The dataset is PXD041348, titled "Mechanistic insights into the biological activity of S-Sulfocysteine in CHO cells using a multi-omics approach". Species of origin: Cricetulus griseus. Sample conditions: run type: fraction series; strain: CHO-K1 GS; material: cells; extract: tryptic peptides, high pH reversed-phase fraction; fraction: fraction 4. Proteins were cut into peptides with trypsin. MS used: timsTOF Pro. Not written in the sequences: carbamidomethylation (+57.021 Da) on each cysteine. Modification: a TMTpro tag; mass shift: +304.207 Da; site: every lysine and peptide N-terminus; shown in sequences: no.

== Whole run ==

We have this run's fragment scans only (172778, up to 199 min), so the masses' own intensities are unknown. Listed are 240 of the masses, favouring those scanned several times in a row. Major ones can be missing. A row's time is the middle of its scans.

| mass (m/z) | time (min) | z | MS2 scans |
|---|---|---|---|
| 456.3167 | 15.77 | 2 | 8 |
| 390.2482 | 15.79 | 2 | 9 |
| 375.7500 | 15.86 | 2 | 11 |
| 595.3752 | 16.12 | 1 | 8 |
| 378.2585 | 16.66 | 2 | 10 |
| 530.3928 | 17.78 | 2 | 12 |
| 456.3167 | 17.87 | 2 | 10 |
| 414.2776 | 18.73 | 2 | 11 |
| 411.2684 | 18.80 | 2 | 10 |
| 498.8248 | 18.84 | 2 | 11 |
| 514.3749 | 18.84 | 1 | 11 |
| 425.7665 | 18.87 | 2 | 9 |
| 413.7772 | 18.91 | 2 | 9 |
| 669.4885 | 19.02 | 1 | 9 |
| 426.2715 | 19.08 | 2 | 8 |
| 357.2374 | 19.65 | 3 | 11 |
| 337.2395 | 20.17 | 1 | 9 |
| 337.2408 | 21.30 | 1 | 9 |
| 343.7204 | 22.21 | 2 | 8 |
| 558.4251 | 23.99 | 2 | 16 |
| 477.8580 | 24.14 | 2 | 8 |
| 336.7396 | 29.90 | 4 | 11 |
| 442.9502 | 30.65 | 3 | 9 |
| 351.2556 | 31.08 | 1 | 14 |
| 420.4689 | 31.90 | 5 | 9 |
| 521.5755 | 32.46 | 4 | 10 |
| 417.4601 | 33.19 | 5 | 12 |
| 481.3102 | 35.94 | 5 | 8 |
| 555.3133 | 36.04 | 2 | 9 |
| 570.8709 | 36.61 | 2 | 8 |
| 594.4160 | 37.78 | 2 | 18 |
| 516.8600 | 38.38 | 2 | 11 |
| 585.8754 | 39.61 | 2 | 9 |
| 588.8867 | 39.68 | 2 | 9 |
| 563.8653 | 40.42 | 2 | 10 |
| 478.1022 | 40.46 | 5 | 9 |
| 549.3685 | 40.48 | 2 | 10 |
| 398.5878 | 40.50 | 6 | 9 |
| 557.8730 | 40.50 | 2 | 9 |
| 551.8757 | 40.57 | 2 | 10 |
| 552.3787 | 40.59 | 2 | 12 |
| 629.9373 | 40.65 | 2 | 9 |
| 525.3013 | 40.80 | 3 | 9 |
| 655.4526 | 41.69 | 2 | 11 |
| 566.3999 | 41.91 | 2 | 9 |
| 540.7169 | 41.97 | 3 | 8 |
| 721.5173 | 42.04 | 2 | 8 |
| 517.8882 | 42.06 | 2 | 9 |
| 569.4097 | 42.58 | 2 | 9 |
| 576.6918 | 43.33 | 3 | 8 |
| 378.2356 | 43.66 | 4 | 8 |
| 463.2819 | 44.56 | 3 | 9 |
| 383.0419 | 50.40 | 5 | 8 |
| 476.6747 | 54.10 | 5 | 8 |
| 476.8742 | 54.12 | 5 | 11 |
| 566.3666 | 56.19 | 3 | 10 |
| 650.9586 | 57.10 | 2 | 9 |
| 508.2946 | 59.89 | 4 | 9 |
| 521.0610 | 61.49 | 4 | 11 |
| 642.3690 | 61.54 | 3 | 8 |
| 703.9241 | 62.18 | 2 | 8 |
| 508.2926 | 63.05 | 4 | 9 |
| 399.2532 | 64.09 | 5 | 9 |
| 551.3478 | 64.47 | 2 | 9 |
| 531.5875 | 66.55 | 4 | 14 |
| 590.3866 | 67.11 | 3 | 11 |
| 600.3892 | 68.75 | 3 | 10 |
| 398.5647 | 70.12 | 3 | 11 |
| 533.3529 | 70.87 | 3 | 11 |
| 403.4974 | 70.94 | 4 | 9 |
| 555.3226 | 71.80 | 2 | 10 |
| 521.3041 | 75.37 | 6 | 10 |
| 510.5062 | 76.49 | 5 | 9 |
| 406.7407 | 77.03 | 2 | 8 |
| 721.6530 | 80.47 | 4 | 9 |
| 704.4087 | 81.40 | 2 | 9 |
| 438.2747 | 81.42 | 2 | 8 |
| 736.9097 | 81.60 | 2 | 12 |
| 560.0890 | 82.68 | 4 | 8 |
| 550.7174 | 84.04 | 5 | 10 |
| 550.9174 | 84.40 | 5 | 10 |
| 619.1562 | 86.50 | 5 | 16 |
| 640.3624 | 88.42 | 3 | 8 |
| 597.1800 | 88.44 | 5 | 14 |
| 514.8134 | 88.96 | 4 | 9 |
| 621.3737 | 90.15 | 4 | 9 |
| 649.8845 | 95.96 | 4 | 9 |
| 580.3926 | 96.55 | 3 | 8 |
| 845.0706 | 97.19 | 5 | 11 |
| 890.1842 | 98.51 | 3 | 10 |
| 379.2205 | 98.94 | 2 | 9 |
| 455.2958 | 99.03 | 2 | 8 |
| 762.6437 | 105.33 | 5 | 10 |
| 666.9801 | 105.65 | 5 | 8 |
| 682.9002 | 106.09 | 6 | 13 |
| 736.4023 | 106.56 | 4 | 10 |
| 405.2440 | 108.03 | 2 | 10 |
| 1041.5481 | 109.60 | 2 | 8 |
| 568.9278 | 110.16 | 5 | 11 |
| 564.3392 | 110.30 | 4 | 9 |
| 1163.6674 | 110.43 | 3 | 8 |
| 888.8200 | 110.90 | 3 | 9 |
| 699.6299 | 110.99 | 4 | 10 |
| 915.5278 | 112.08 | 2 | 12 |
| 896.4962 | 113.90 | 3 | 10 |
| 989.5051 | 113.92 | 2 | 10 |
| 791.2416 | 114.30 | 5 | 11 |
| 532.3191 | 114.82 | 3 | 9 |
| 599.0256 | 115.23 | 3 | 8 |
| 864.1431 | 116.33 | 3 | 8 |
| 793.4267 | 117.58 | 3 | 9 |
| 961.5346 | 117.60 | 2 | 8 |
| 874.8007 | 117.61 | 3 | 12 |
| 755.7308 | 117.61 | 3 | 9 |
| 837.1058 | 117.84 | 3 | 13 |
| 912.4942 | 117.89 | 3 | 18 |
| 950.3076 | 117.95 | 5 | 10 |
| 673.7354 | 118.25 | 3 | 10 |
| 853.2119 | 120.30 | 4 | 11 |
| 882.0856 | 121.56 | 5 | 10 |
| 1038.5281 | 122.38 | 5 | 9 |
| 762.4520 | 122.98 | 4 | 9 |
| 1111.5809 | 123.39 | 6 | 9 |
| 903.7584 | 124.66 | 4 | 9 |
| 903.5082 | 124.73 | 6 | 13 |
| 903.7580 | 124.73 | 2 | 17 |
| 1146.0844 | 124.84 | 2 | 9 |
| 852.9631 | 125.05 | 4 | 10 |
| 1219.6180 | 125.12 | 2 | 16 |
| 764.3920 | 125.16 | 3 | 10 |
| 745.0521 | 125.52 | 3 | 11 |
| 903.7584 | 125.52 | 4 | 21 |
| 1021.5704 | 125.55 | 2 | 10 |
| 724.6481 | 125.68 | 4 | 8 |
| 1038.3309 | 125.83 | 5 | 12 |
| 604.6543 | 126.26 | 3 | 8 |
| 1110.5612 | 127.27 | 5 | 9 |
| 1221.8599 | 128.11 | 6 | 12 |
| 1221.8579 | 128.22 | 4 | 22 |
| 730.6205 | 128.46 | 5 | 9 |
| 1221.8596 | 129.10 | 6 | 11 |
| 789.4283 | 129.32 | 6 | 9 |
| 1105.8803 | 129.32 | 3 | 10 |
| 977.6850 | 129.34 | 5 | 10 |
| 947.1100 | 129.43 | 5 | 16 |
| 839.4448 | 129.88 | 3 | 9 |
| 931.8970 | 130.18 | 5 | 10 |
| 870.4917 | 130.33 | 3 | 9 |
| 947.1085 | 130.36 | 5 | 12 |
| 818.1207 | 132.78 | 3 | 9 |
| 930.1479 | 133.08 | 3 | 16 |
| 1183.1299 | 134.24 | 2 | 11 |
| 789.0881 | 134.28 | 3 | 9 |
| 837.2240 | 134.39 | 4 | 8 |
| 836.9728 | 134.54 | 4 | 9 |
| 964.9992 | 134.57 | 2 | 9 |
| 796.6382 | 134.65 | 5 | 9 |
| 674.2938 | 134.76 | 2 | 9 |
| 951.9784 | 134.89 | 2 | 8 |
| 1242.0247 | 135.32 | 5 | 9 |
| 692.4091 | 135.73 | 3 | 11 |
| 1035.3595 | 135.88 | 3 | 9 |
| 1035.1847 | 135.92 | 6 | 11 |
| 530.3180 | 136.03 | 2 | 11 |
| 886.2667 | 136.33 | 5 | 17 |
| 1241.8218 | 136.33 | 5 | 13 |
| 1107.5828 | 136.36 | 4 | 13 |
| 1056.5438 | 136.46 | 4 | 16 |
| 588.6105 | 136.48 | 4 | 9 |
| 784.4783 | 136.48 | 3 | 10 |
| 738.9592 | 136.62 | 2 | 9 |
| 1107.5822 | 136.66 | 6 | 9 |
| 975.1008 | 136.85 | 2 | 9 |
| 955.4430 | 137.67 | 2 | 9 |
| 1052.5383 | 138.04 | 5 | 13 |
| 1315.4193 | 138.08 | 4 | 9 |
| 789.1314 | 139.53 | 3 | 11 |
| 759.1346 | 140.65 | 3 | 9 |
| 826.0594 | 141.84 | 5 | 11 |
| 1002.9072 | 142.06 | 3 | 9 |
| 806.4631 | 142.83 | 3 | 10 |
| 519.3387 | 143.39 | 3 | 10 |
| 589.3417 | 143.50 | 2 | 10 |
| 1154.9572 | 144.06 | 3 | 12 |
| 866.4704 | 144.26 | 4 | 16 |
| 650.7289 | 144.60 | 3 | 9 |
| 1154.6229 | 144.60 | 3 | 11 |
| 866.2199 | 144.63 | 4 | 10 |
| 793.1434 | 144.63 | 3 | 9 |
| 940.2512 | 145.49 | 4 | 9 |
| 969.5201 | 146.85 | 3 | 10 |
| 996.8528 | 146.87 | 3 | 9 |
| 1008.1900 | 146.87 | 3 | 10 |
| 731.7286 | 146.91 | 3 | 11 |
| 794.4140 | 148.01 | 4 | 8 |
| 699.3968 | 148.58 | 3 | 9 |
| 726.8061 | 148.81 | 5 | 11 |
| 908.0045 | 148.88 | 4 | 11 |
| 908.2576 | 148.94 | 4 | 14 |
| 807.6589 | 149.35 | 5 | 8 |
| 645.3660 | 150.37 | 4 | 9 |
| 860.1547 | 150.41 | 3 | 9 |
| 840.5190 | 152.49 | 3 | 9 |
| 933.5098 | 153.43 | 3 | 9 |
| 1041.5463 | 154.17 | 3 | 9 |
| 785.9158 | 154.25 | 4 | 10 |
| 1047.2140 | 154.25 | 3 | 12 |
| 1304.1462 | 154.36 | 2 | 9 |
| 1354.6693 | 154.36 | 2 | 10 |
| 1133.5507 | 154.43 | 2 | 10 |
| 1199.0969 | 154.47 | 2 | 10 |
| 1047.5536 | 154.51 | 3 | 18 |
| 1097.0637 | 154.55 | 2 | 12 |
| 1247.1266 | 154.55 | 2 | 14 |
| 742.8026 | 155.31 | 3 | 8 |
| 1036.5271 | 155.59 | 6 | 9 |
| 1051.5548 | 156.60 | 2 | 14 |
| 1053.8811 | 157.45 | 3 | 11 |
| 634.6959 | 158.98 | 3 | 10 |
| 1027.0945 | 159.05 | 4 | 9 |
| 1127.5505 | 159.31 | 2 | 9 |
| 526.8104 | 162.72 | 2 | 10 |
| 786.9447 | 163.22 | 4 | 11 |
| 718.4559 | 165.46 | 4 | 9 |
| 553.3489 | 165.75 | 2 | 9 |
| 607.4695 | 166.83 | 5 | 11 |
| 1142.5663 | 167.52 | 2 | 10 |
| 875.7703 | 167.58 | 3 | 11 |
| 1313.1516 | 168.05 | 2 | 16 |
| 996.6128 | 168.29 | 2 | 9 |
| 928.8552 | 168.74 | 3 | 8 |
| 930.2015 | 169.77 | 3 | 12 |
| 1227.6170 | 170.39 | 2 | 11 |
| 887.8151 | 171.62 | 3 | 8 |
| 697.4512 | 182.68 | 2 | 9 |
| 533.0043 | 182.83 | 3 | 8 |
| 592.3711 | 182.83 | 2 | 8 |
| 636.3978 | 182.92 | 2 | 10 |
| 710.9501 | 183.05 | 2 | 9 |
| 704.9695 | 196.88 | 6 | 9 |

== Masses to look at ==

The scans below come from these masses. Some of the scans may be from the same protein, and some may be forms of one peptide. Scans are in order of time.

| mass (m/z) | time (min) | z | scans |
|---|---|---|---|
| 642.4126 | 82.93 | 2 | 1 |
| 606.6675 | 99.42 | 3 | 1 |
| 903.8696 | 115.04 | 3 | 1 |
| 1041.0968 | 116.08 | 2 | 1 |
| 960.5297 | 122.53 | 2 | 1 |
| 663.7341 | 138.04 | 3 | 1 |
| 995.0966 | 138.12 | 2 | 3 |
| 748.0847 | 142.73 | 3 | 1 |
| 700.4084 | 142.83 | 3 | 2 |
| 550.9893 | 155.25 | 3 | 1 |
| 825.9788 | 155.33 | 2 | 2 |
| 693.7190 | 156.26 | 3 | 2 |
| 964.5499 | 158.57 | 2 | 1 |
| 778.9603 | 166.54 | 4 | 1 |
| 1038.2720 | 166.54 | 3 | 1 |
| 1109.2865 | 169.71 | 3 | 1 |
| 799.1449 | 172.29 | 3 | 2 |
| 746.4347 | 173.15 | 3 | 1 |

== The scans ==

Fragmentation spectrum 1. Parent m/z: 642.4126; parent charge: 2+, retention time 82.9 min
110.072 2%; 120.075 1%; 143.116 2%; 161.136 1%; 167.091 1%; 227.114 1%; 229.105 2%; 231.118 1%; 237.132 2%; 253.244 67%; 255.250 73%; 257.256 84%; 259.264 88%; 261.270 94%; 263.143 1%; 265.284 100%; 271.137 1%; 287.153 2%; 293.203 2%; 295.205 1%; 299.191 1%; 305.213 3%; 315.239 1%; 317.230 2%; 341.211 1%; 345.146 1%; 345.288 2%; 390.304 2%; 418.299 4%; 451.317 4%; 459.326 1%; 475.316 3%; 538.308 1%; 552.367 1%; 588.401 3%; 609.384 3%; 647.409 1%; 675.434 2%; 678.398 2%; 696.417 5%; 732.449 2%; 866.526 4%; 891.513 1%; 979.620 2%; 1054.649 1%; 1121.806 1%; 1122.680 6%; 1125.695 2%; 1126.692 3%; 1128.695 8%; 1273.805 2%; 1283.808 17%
Peak identities: {"1283.808": "precursor", "696.417": "y4", "866.526": "y6", "418.299": "b1", "451.317": "y1", "588.401": "b3", "609.384": "y3", "475.316": "b2", "305.213": "tag ion", "732.449": "b5", "390.304": "a1", "678.398": "y4-18", "675.434": "b4", "552.367": "y2"}
Candidates, best first:
  LGLSGTK (prob. 90%)

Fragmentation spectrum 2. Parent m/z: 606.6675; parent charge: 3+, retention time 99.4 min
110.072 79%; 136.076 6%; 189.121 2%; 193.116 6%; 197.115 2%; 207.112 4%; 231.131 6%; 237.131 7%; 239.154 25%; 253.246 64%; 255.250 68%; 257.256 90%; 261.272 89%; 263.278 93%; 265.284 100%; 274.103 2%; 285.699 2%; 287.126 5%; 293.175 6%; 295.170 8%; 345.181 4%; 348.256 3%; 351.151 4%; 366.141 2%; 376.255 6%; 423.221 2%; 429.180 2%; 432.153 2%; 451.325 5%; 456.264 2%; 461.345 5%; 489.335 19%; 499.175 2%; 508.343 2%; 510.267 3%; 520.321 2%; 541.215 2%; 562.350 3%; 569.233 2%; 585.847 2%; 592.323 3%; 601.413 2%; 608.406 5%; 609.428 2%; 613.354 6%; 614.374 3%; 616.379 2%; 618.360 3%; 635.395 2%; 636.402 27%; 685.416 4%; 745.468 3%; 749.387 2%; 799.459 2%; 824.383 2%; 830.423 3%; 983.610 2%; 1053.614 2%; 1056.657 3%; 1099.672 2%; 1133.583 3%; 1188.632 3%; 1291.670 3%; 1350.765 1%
Peak identities: {"110.072": "imm. H", "636.402": "b3", "489.335": "b2", "376.255": "b1", "136.076": "imm. Y", "461.345": "a2", "451.325": "y1", "608.406": "a3", "685.416": "y3", "510.267": "b6^2+", "348.256": "a1", "1133.583": "b7", "614.374": "y2", "432.153": "int(MDNA)", "799.459": "y4"}
Candidates, best first:
  ALFHMDNAYK (prob. 99%)

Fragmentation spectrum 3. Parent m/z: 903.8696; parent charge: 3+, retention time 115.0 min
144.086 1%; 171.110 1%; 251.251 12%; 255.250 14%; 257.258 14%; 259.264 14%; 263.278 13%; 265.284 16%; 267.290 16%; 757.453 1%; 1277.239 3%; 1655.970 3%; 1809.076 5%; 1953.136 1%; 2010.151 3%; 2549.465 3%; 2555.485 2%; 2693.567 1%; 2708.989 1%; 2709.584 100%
Peak identities: {"2709.584": "precursor", "2010.151": "y17", "1655.970": "y13", "1953.136": "y16", "757.453": "b5"}
Candidates, best first:
  PQGLGPTVPELGAQGIRPVSK (prob. 60%)
  anything else (prob. 40%)

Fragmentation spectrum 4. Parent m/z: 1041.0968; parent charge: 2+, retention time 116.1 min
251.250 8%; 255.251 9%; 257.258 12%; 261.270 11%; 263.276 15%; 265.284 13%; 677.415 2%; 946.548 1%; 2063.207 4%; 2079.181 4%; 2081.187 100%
Peak identities: {"2081.187": "precursor", "677.415": "y3", "946.548": "y6"}
Candidates, best first:
  QLFQLNSPATPEK (prob. 60%)
  anything else (prob. 40%)

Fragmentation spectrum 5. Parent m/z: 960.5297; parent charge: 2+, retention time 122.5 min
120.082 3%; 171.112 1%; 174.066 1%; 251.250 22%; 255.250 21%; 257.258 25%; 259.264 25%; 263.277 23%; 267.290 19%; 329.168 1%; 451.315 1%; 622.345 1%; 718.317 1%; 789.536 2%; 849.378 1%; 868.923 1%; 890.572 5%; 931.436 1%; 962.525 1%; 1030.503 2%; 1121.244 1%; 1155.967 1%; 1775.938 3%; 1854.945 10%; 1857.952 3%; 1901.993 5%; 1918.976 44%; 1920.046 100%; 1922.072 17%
Peak identities: {"1920.046": "precursor", "890.572": "y5", "120.082": "imm. F", "1030.503": "b6", "451.315": "y1", "931.436": "b5"}
Candidates, best first:
  TCFSMVPTLQK (prob. 90%)

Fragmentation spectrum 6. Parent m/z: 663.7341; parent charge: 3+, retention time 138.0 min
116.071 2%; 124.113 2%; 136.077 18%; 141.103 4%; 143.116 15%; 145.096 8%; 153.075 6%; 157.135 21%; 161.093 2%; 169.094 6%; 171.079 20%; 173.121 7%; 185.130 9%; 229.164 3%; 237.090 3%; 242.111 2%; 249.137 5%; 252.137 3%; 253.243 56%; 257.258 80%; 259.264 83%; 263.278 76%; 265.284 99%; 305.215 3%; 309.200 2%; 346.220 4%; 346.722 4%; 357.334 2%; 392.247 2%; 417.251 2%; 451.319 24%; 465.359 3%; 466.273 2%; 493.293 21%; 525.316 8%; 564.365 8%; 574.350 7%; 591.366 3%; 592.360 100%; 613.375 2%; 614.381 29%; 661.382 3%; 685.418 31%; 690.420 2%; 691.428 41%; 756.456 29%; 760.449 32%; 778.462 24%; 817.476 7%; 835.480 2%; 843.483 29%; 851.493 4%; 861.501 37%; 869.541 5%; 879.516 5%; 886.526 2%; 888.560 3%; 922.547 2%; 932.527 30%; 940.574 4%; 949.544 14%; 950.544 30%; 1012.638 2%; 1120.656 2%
Peak identities: {"592.360": "b3", "691.428": "b4", "861.501": "b6-18", "760.449": "b5-18", "685.418": "y3", "950.544": "b7", "932.527": "b7-18", "756.456": "y4", "614.381": "y2", "451.319": "y1", "778.462": "b5", "493.293": "b2", "157.135": "int(AL-28)", "136.077": "imm. Y", "185.130": "int(AL)", "564.365": "a3", "574.350": "b3-18", "879.516": "b6", "869.541": "y5", "940.574": "y6", "305.215": "tag ion", "392.247": "b1", "1120.656": "b9", "690.420": "y11-18^2+", "922.547": "a7"}
Candidates, best first:
  STVVSTAVALAAYK (prob. 99%)

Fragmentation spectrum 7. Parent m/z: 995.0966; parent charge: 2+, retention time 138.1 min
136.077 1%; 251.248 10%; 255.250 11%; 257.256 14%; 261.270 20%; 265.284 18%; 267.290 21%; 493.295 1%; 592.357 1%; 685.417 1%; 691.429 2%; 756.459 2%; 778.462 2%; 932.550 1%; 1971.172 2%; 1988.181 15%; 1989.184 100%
Same neutral mass as scan 6, in a different charge state and at about the same time. Recurring here: that scan's b2, b3, b4, b5, y3 and y4.
Peak identities: {"1989.184": "precursor", "691.429": "b4", "756.459": "y4", "778.462": "b5", "592.357": "b3", "932.550": "b7-18", "136.077": "imm. Y", "493.295": "b2", "685.417": "y3"}
Candidates, best first:
  STVVSTAVALAAYK (prob. 90%)

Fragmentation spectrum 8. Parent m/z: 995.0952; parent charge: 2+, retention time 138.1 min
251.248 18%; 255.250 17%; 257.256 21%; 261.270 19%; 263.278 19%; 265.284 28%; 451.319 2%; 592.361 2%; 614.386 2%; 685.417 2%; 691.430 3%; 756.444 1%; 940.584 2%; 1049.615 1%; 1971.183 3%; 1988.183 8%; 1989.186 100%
The same precursor as scan 7 and at about the same time. The peaks in common include that scan's b3, b4 and y3.
Peak identities: {"1989.186": "precursor", "691.430": "b4", "592.361": "b3", "451.319": "y1", "685.417": "y3", "940.584": "y6", "614.386": "y2", "1049.615": "b8"}
Candidates, best first:
  STVVSTAVALAAYK (prob. 90%)

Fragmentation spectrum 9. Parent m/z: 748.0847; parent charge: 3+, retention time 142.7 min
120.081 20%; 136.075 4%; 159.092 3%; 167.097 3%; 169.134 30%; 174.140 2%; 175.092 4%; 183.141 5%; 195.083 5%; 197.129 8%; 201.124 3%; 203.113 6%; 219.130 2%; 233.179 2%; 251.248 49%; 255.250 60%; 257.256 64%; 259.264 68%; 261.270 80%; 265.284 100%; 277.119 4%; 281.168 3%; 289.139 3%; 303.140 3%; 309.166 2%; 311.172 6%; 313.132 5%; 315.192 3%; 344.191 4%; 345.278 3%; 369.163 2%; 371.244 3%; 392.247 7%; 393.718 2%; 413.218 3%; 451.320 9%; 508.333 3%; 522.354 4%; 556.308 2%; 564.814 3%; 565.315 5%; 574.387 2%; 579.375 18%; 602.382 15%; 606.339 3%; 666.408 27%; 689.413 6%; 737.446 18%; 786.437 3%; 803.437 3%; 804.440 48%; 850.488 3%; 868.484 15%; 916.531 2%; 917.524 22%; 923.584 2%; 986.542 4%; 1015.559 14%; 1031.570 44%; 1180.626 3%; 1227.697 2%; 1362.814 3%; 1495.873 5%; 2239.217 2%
Peak identities: {"804.440": "b5", "1031.570": "b7", "666.408": "y4", "917.524": "b6", "120.081": "imm. F", "579.375": "y3", "737.446": "y5", "602.382": "b3", "868.484": "y6", "1015.559": "y7", "451.320": "y1", "392.247": "b1", "689.413": "b4", "311.172": "int(NPV)", "522.354": "y2", "850.488": "y6-18", "606.339": "y9^2+", "786.437": "b5-18", "1227.697": "b9", "574.387": "a3"}
Candidates, best first:
  SPISDLNPVFMASGAK (prob. 99%)

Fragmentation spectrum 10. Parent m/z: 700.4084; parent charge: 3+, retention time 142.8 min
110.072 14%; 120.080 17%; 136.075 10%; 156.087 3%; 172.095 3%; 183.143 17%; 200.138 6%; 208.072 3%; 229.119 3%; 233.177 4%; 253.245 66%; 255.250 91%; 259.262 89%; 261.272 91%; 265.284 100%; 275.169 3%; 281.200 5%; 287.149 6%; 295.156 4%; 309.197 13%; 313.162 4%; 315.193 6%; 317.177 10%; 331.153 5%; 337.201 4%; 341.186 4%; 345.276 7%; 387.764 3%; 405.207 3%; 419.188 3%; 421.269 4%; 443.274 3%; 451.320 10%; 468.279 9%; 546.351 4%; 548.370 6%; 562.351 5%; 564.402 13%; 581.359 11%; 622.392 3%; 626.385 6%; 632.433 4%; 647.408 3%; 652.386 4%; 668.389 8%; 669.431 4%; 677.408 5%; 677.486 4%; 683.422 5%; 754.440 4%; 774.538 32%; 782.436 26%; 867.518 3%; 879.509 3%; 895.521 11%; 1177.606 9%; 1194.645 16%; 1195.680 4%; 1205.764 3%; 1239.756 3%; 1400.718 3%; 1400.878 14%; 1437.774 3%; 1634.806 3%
Peak identities: {"774.538": "y4", "782.436": "b4", "1194.645": "b8", "564.402": "y2", "895.521": "b5", "581.359": "b2", "451.320": "y1", "136.075": "imm. Y", "468.279": "b1", "1177.606": "b8-17", "668.389": "b3", "754.440": "a4", "677.486": "y3", "867.518": "a5"}
Candidates, best first:
  YLSNLQNGMPLLK (prob. 99%)

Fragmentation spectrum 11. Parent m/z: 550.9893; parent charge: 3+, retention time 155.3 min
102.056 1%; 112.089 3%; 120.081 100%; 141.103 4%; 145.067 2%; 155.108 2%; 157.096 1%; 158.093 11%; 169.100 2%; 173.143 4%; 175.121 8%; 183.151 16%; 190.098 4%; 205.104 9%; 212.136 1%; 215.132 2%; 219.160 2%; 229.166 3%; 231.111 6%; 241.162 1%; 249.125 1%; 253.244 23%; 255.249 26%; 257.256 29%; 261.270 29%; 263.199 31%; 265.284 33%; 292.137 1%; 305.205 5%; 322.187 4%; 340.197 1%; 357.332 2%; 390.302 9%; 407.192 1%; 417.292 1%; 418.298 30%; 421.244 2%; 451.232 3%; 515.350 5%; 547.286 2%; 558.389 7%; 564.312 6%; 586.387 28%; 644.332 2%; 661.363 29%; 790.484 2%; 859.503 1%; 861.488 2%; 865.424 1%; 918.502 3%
Peak identities: {"120.081": "imm. F", "418.298": "b1", "661.363": "y5", "586.387": "b3", "158.093": "y1-17", "390.302": "a1", "175.121": "y1", "558.389": "a3", "564.312": "y4", "515.350": "b2", "322.187": "y2", "918.502": "y8", "451.232": "y3", "861.488": "y7", "547.286": "y4-17", "644.332": "y5-17", "790.484": "b5", "102.056": "imm. E", "859.503": "b6-18"}
Candidates, best first:
  IPAFGSIPIEFR (prob. 99%)

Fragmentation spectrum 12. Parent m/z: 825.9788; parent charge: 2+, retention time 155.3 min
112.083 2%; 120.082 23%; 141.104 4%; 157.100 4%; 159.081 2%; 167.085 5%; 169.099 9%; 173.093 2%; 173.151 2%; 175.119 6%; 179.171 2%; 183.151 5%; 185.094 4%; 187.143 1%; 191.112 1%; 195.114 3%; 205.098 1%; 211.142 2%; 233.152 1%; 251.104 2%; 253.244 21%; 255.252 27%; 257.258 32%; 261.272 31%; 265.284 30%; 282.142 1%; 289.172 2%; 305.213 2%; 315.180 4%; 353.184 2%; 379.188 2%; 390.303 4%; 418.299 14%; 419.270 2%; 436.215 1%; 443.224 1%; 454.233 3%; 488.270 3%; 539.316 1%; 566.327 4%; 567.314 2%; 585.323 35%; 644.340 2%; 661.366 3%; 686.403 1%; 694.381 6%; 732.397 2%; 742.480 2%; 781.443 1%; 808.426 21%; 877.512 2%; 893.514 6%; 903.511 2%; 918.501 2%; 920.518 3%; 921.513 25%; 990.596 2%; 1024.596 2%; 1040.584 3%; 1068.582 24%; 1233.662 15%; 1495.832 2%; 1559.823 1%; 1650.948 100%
Same neutral mass as scan 11, at another charge and at about the same time. Recurring here: that scan's b1, y1, y5 and y8.
Peak identities: {"1650.948": "precursor", "120.082": "imm. F", "1233.662": "y11", "418.299": "b1", "175.119": "y1", "390.303": "a1", "661.366": "y5", "918.501": "y8", "877.512": "b6", "644.340": "y5-17", "990.596": "b7", "305.213": "tag ion"}
Candidates, best first:
  IPAFGSIPIEFR (prob. 90%)

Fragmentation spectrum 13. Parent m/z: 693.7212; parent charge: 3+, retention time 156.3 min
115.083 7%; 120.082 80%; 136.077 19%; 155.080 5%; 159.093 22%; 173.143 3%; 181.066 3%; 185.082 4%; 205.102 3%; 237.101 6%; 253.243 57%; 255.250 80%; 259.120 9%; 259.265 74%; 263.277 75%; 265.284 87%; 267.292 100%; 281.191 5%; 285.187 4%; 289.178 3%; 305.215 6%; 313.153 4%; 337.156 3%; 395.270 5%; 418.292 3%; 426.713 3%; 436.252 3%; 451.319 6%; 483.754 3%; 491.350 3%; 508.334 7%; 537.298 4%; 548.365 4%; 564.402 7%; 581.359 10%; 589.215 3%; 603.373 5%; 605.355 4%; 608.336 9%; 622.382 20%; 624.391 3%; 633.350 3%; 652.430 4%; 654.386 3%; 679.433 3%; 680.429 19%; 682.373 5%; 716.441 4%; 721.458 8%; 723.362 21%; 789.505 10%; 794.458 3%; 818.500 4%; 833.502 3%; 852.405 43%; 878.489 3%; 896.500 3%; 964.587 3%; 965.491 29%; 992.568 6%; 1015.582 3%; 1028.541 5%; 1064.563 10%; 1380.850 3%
Peak identities: {"120.082": "imm. F", "852.405": "b5", "965.491": "b6", "723.362": "b4", "622.382": "y3", "1064.563": "b7", "608.336": "b3", "721.458": "y4", "508.334": "y2", "451.319": "y1", "305.215": "tag ion", "537.298": "b2", "605.355": "y3-17", "1015.582": "y6", "436.252": "b1"}
Candidates, best first:
  MTADELVFFVNGK (prob. 99%)

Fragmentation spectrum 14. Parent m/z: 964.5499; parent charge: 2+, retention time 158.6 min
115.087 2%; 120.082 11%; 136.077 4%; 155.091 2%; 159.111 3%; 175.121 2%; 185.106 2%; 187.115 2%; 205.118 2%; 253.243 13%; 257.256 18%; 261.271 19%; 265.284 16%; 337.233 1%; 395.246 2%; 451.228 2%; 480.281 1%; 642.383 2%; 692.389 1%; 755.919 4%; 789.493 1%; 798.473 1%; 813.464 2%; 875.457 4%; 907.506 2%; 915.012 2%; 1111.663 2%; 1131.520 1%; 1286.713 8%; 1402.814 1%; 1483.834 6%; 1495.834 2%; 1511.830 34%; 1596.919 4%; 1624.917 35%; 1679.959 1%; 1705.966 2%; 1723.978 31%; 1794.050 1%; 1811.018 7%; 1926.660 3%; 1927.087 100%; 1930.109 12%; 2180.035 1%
Peak identities: {"1624.917": "b11", "1511.830": "b10", "1723.978": "b12", "120.082": "imm. F", "1286.713": "b8", "1811.018": "b13", "1483.834": "a10", "136.077": "imm. Y", "1596.919": "a11", "1705.966": "b12-18", "642.383": "y6", "205.118": "y2", "692.389": "b9^2+"}
Candidates, best first:
  FRPSIAYFPQIVSV (prob. 65%)
  anything else (prob. 35%)

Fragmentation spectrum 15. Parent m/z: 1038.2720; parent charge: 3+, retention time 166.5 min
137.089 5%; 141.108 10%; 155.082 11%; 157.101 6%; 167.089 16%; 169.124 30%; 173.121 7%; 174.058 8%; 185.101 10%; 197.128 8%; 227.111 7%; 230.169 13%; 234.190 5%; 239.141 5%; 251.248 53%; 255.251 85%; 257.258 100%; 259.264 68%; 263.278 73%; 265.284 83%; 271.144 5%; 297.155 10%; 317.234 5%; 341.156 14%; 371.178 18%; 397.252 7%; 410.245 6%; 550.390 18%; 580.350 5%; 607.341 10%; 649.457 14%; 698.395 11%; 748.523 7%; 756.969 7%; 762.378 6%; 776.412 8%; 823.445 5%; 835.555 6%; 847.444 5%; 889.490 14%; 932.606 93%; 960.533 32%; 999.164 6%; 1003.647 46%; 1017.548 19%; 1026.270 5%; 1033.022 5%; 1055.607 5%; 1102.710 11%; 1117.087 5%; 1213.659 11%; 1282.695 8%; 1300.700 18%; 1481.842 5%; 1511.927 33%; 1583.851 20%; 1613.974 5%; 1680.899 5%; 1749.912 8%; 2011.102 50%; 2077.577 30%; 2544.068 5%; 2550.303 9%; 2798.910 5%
Peak identities: {"932.606": "y6", "2011.102": "b17", "1003.647": "y7", "1511.927": "y12", "960.533": "b6", "1583.851": "b13-18", "1017.548": "b7", "550.390": "y2", "1300.700": "b10", "889.490": "b5", "649.457": "y3", "1213.659": "b9", "1102.710": "y8", "297.155": "int(PAQ)", "1282.695": "b10-18", "776.412": "b4", "748.523": "y4", "835.555": "y5", "1680.899": "b14-18"}
Candidates, best first:
  DLENLAGPVSLSTPAQLVAPSVVVK (prob. 99%)

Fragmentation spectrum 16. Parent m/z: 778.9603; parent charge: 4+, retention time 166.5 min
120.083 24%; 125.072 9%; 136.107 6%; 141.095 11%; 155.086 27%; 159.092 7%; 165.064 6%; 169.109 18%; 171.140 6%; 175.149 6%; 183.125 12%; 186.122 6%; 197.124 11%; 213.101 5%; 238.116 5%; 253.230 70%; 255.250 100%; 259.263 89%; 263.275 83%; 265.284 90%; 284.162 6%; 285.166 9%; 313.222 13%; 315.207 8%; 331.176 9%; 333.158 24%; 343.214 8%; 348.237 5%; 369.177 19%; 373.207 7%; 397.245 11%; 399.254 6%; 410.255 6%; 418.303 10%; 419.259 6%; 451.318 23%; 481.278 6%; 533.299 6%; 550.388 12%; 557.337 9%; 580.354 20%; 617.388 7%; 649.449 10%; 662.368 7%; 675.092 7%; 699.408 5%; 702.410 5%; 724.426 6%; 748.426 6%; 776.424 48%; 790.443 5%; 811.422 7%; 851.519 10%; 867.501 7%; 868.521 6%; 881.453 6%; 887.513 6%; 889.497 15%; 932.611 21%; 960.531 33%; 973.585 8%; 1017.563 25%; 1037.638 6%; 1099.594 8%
Same neutral mass as scan 15, at another charge and at about the same time. Shared peaks include scan 15's b5, b6, b7, y2, y3 and y6.
Peak identities: {"960.531": "b6", "1017.563": "b7", "451.318": "y1", "932.611": "y6", "889.497": "b5", "550.388": "y2", "649.449": "y3", "662.368": "b3"}
Candidates, best first:
  DLENLAGPVSLSTPAQLVAPSVVVK (prob. 90%)

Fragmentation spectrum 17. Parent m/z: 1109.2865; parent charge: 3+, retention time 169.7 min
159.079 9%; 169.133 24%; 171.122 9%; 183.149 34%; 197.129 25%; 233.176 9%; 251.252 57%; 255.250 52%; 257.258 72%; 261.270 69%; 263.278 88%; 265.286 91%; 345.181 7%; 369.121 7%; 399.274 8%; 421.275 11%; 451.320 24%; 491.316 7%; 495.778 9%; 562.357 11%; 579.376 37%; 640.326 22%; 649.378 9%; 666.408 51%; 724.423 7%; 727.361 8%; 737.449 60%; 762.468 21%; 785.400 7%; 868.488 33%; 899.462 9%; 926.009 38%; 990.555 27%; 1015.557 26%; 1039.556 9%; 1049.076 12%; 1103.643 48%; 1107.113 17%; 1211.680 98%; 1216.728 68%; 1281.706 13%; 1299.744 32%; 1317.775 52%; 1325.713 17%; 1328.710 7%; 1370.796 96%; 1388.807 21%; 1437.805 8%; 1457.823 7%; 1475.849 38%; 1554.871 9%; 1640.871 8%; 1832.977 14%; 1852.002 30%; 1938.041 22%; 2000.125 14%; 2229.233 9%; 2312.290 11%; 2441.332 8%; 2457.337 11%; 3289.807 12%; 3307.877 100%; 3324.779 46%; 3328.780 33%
Relative to scan 9, this peptide measures about 1083.61 Da heavier. The peaks in common include that scan's y1, y3, y4, y5, y6 and y7. Moved by the same mass: that scan's b1 to 1475.849 (b13 here).
Peak identities: {"1211.680": "y9", "1370.796": "b12-18", "1216.728": "b10", "737.449": "y5", "1317.775": "b11", "666.408": "y4", "1103.643": "b9", "1475.849": "b13", "926.009": "y15^2+", "579.376": "y3", "868.488": "y6", "1299.744": "b11-18", "990.555": "b8", "1015.557": "y7", "197.129": "int(PV)", "169.133": "int(PV-28)", "451.320": "y1", "1938.041": "y16", "1388.807": "b12", "762.468": "b5", "1325.713": "y10", "1832.977": "y15-18", "562.357": "b3", "1554.871": "b14-18", "649.378": "b4", "1640.871": "y13", "2441.332": "b22-17", "1457.823": "b13-18", "491.316": "b2"}
Candidates, best first:
  SVASIGGNIITASPISDLNPVFMASGAK (prob. 99%)

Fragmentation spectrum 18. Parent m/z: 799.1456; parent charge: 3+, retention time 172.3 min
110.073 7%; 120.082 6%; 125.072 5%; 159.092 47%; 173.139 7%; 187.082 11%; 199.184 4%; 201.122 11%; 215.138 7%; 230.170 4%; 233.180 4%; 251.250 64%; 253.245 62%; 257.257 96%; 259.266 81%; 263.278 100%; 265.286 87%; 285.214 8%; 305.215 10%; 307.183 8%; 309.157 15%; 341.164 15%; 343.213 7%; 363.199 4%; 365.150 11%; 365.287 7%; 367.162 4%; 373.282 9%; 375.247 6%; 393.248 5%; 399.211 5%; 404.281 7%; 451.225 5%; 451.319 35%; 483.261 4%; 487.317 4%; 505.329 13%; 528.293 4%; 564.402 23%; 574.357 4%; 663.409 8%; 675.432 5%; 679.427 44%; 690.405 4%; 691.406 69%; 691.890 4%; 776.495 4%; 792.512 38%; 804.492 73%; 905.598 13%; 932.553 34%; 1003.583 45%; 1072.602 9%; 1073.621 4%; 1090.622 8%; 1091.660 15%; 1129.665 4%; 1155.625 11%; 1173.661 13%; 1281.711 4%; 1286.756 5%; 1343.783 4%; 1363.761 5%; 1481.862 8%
Peak identities: {"804.492": "b4", "691.406": "b3", "159.092": "imm. W", "1003.583": "b6", "679.427": "y3", "792.512": "y4", "451.319": "y1", "932.553": "b5", "564.402": "y2", "1091.660": "y7", "905.598": "y5", "505.329": "b2", "1173.661": "b8-18", "305.215": "tag ion", "1072.602": "b7-18", "663.409": "a3", "1090.622": "b7", "404.281": "b1", "215.138": "int(TL)", "776.495": "a4", "487.317": "b2-18"}
Candidates, best first:
  VTWIQASTLGELLDIK (prob. 99%)

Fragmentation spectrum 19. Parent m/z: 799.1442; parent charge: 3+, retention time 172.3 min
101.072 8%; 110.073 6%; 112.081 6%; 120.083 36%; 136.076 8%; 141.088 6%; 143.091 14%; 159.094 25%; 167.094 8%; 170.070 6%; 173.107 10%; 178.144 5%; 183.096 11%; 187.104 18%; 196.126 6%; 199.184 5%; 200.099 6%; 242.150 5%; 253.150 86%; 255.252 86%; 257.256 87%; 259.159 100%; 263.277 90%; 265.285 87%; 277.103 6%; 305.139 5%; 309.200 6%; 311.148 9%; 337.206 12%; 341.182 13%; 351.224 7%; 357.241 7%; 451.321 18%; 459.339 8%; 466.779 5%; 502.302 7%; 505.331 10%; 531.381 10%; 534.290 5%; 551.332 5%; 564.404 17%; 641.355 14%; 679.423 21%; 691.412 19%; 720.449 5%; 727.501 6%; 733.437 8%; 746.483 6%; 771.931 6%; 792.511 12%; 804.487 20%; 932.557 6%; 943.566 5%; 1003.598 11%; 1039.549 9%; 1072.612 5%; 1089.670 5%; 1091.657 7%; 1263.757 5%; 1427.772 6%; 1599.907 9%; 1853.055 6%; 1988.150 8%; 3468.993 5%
Same precursor as scan 18 and at about the same time. Shared peaks include that scan's b4, b5, b6, y1, y2, y3, y4 and y7.
Peak identities: {"159.094": "imm. W", "679.423": "y3", "804.487": "b4", "691.412": "b3", "451.321": "y1", "564.404": "y2", "792.511": "y4", "1003.598": "b6", "505.331": "b2", "101.072": "imm. Q", "1091.657": "y7", "932.557": "b5", "1072.612": "b7-18"}
Candidates, best first:
  VTWIQASTLGELLDIK (prob. 99%)

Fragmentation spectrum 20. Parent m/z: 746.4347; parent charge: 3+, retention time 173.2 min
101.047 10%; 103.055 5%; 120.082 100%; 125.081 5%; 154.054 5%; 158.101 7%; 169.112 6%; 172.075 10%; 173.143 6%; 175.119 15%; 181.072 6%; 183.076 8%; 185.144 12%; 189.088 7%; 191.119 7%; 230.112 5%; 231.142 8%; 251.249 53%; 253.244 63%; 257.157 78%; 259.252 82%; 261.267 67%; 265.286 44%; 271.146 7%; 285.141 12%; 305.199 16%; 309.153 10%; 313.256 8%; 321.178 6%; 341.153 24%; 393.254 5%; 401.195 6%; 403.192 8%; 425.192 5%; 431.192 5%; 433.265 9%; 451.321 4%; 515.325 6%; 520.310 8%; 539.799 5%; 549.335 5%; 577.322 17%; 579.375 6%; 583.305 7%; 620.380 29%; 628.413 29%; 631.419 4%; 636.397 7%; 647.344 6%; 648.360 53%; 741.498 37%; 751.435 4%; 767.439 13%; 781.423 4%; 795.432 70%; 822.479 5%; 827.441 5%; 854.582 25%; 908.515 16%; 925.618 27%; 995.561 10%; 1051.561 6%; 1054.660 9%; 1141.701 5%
Peak identities: {"120.082": "imm. F", "257.157": "y2-17", "795.432": "b5", "648.360": "b4", "741.498": "y6", "628.413": "y5", "925.618": "y8", "854.582": "y7", "577.322": "b3", "908.515": "b6", "175.119": "y1", "767.439": "a5", "1054.660": "y9", "520.310": "b2", "189.088": "int(ST)", "515.325": "y4", "1141.701": "y10", "822.479": "y15-17^2+", "549.335": "a3"}
Candidates, best first:
  QSGAFLSTSEALILQLVR (prob. 99%)

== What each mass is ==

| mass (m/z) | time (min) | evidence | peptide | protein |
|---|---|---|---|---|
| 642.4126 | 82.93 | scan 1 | LGLSGTK | Xanthine dehydrogenase/oxidase (A0A061I342) |
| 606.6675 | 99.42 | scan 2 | ALFHMDNAYK | Xanthine dehydrogenase/oxidase (A0A061I342) |
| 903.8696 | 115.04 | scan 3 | PQGLGPTVPELGAQGIRPVSK (uncertain) | Isochorismatase domain-containing protein 2A isoform X2 (A0A9J7K9I8), if the peptide is right |
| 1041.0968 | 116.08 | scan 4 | QLFQLNSPATPEK (uncertain) | Xanthine dehydrogenase/oxidase (A0A061I342), if the peptide is right |
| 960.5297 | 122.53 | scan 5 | TCFSMVPTLQK | Isochorismatase domain-containing protein 2A isoform X2 (A0A9J7K9I8) |
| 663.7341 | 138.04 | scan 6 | STVVSTAVALAAYK | Xanthine dehydrogenase/oxidase (A0A061I342) |
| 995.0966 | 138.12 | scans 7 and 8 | STVVSTAVALAAYK | Xanthine dehydrogenase/oxidase (A0A061I342) |
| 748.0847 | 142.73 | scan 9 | SPISDLNPVFMASGAK | Xanthine dehydrogenase/oxidase (A0A061I342) |
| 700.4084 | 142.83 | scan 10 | YLSNLQNGMPLLK | Lrba |
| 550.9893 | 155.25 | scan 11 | IPAFGSIPIEFR | Xanthine dehydrogenase/oxidase (A0A061I342) |
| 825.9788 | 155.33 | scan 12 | IPAFGSIPIEFR | Xanthine dehydrogenase/oxidase (A0A061I342) |
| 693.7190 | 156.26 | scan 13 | MTADELVFFVNGK | Xanthine dehydrogenase/oxidase (A0A061I342) |
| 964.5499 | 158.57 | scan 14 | FRPSIAYFPQIVSV (uncertain) | Isochorismatase domain-containing protein 2A isoform X2 (A0A9J7K9I8), if the peptide is right |
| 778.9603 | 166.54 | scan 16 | DLENLAGPVSLSTPAQLVAPSVVVK | Lrba |
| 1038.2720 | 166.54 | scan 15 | DLENLAGPVSLSTPAQLVAPSVVVK | Lrba |
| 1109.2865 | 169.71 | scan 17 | SVASIGGNIITASPISDLNPVFMASGAK | Xanthine dehydrogenase/oxidase (A0A061I342) |
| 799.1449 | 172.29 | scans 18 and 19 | VTWIQASTLGELLDIK | Xanthine dehydrogenase/oxidase (A0A061I342) |
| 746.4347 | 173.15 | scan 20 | QSGAFLSTSEALILQLVR | Isochorismatase domain-containing protein 2A isoform X2 (A0A9J7K9I8) |

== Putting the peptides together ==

- Scans 1, 2, 6, 7, 8, 9, 11, 12, 13, 17, 18 and 19: 8 peptides of Xanthine dehydrogenase/oxidase (H671_7g18408, A0A061I342). These scans cover residues 1-13, 34-40, 233-248, 343-370, 805-818, 881-890 and 1269-1280 of its 1372 residues. Scan 4 may belong here too.
- Scans 5 and 20: 2 peptides of Isochorismatase domain-containing protein 2A isoform X2 (LOC100767490, A0A9J7K9I8). These scans cover residues 103-113 and 173-190 of its 229 residues. Scans 3 and 14 may belong here too.
- Scans 10, 15 and 16: 2 peptides of Lipopolysaccharide-responsive and beige-like anchor protein (Lrba, A0A9J7F2H9). These scans cover residues 554-566 and 2064-2088 of its 2862 residues.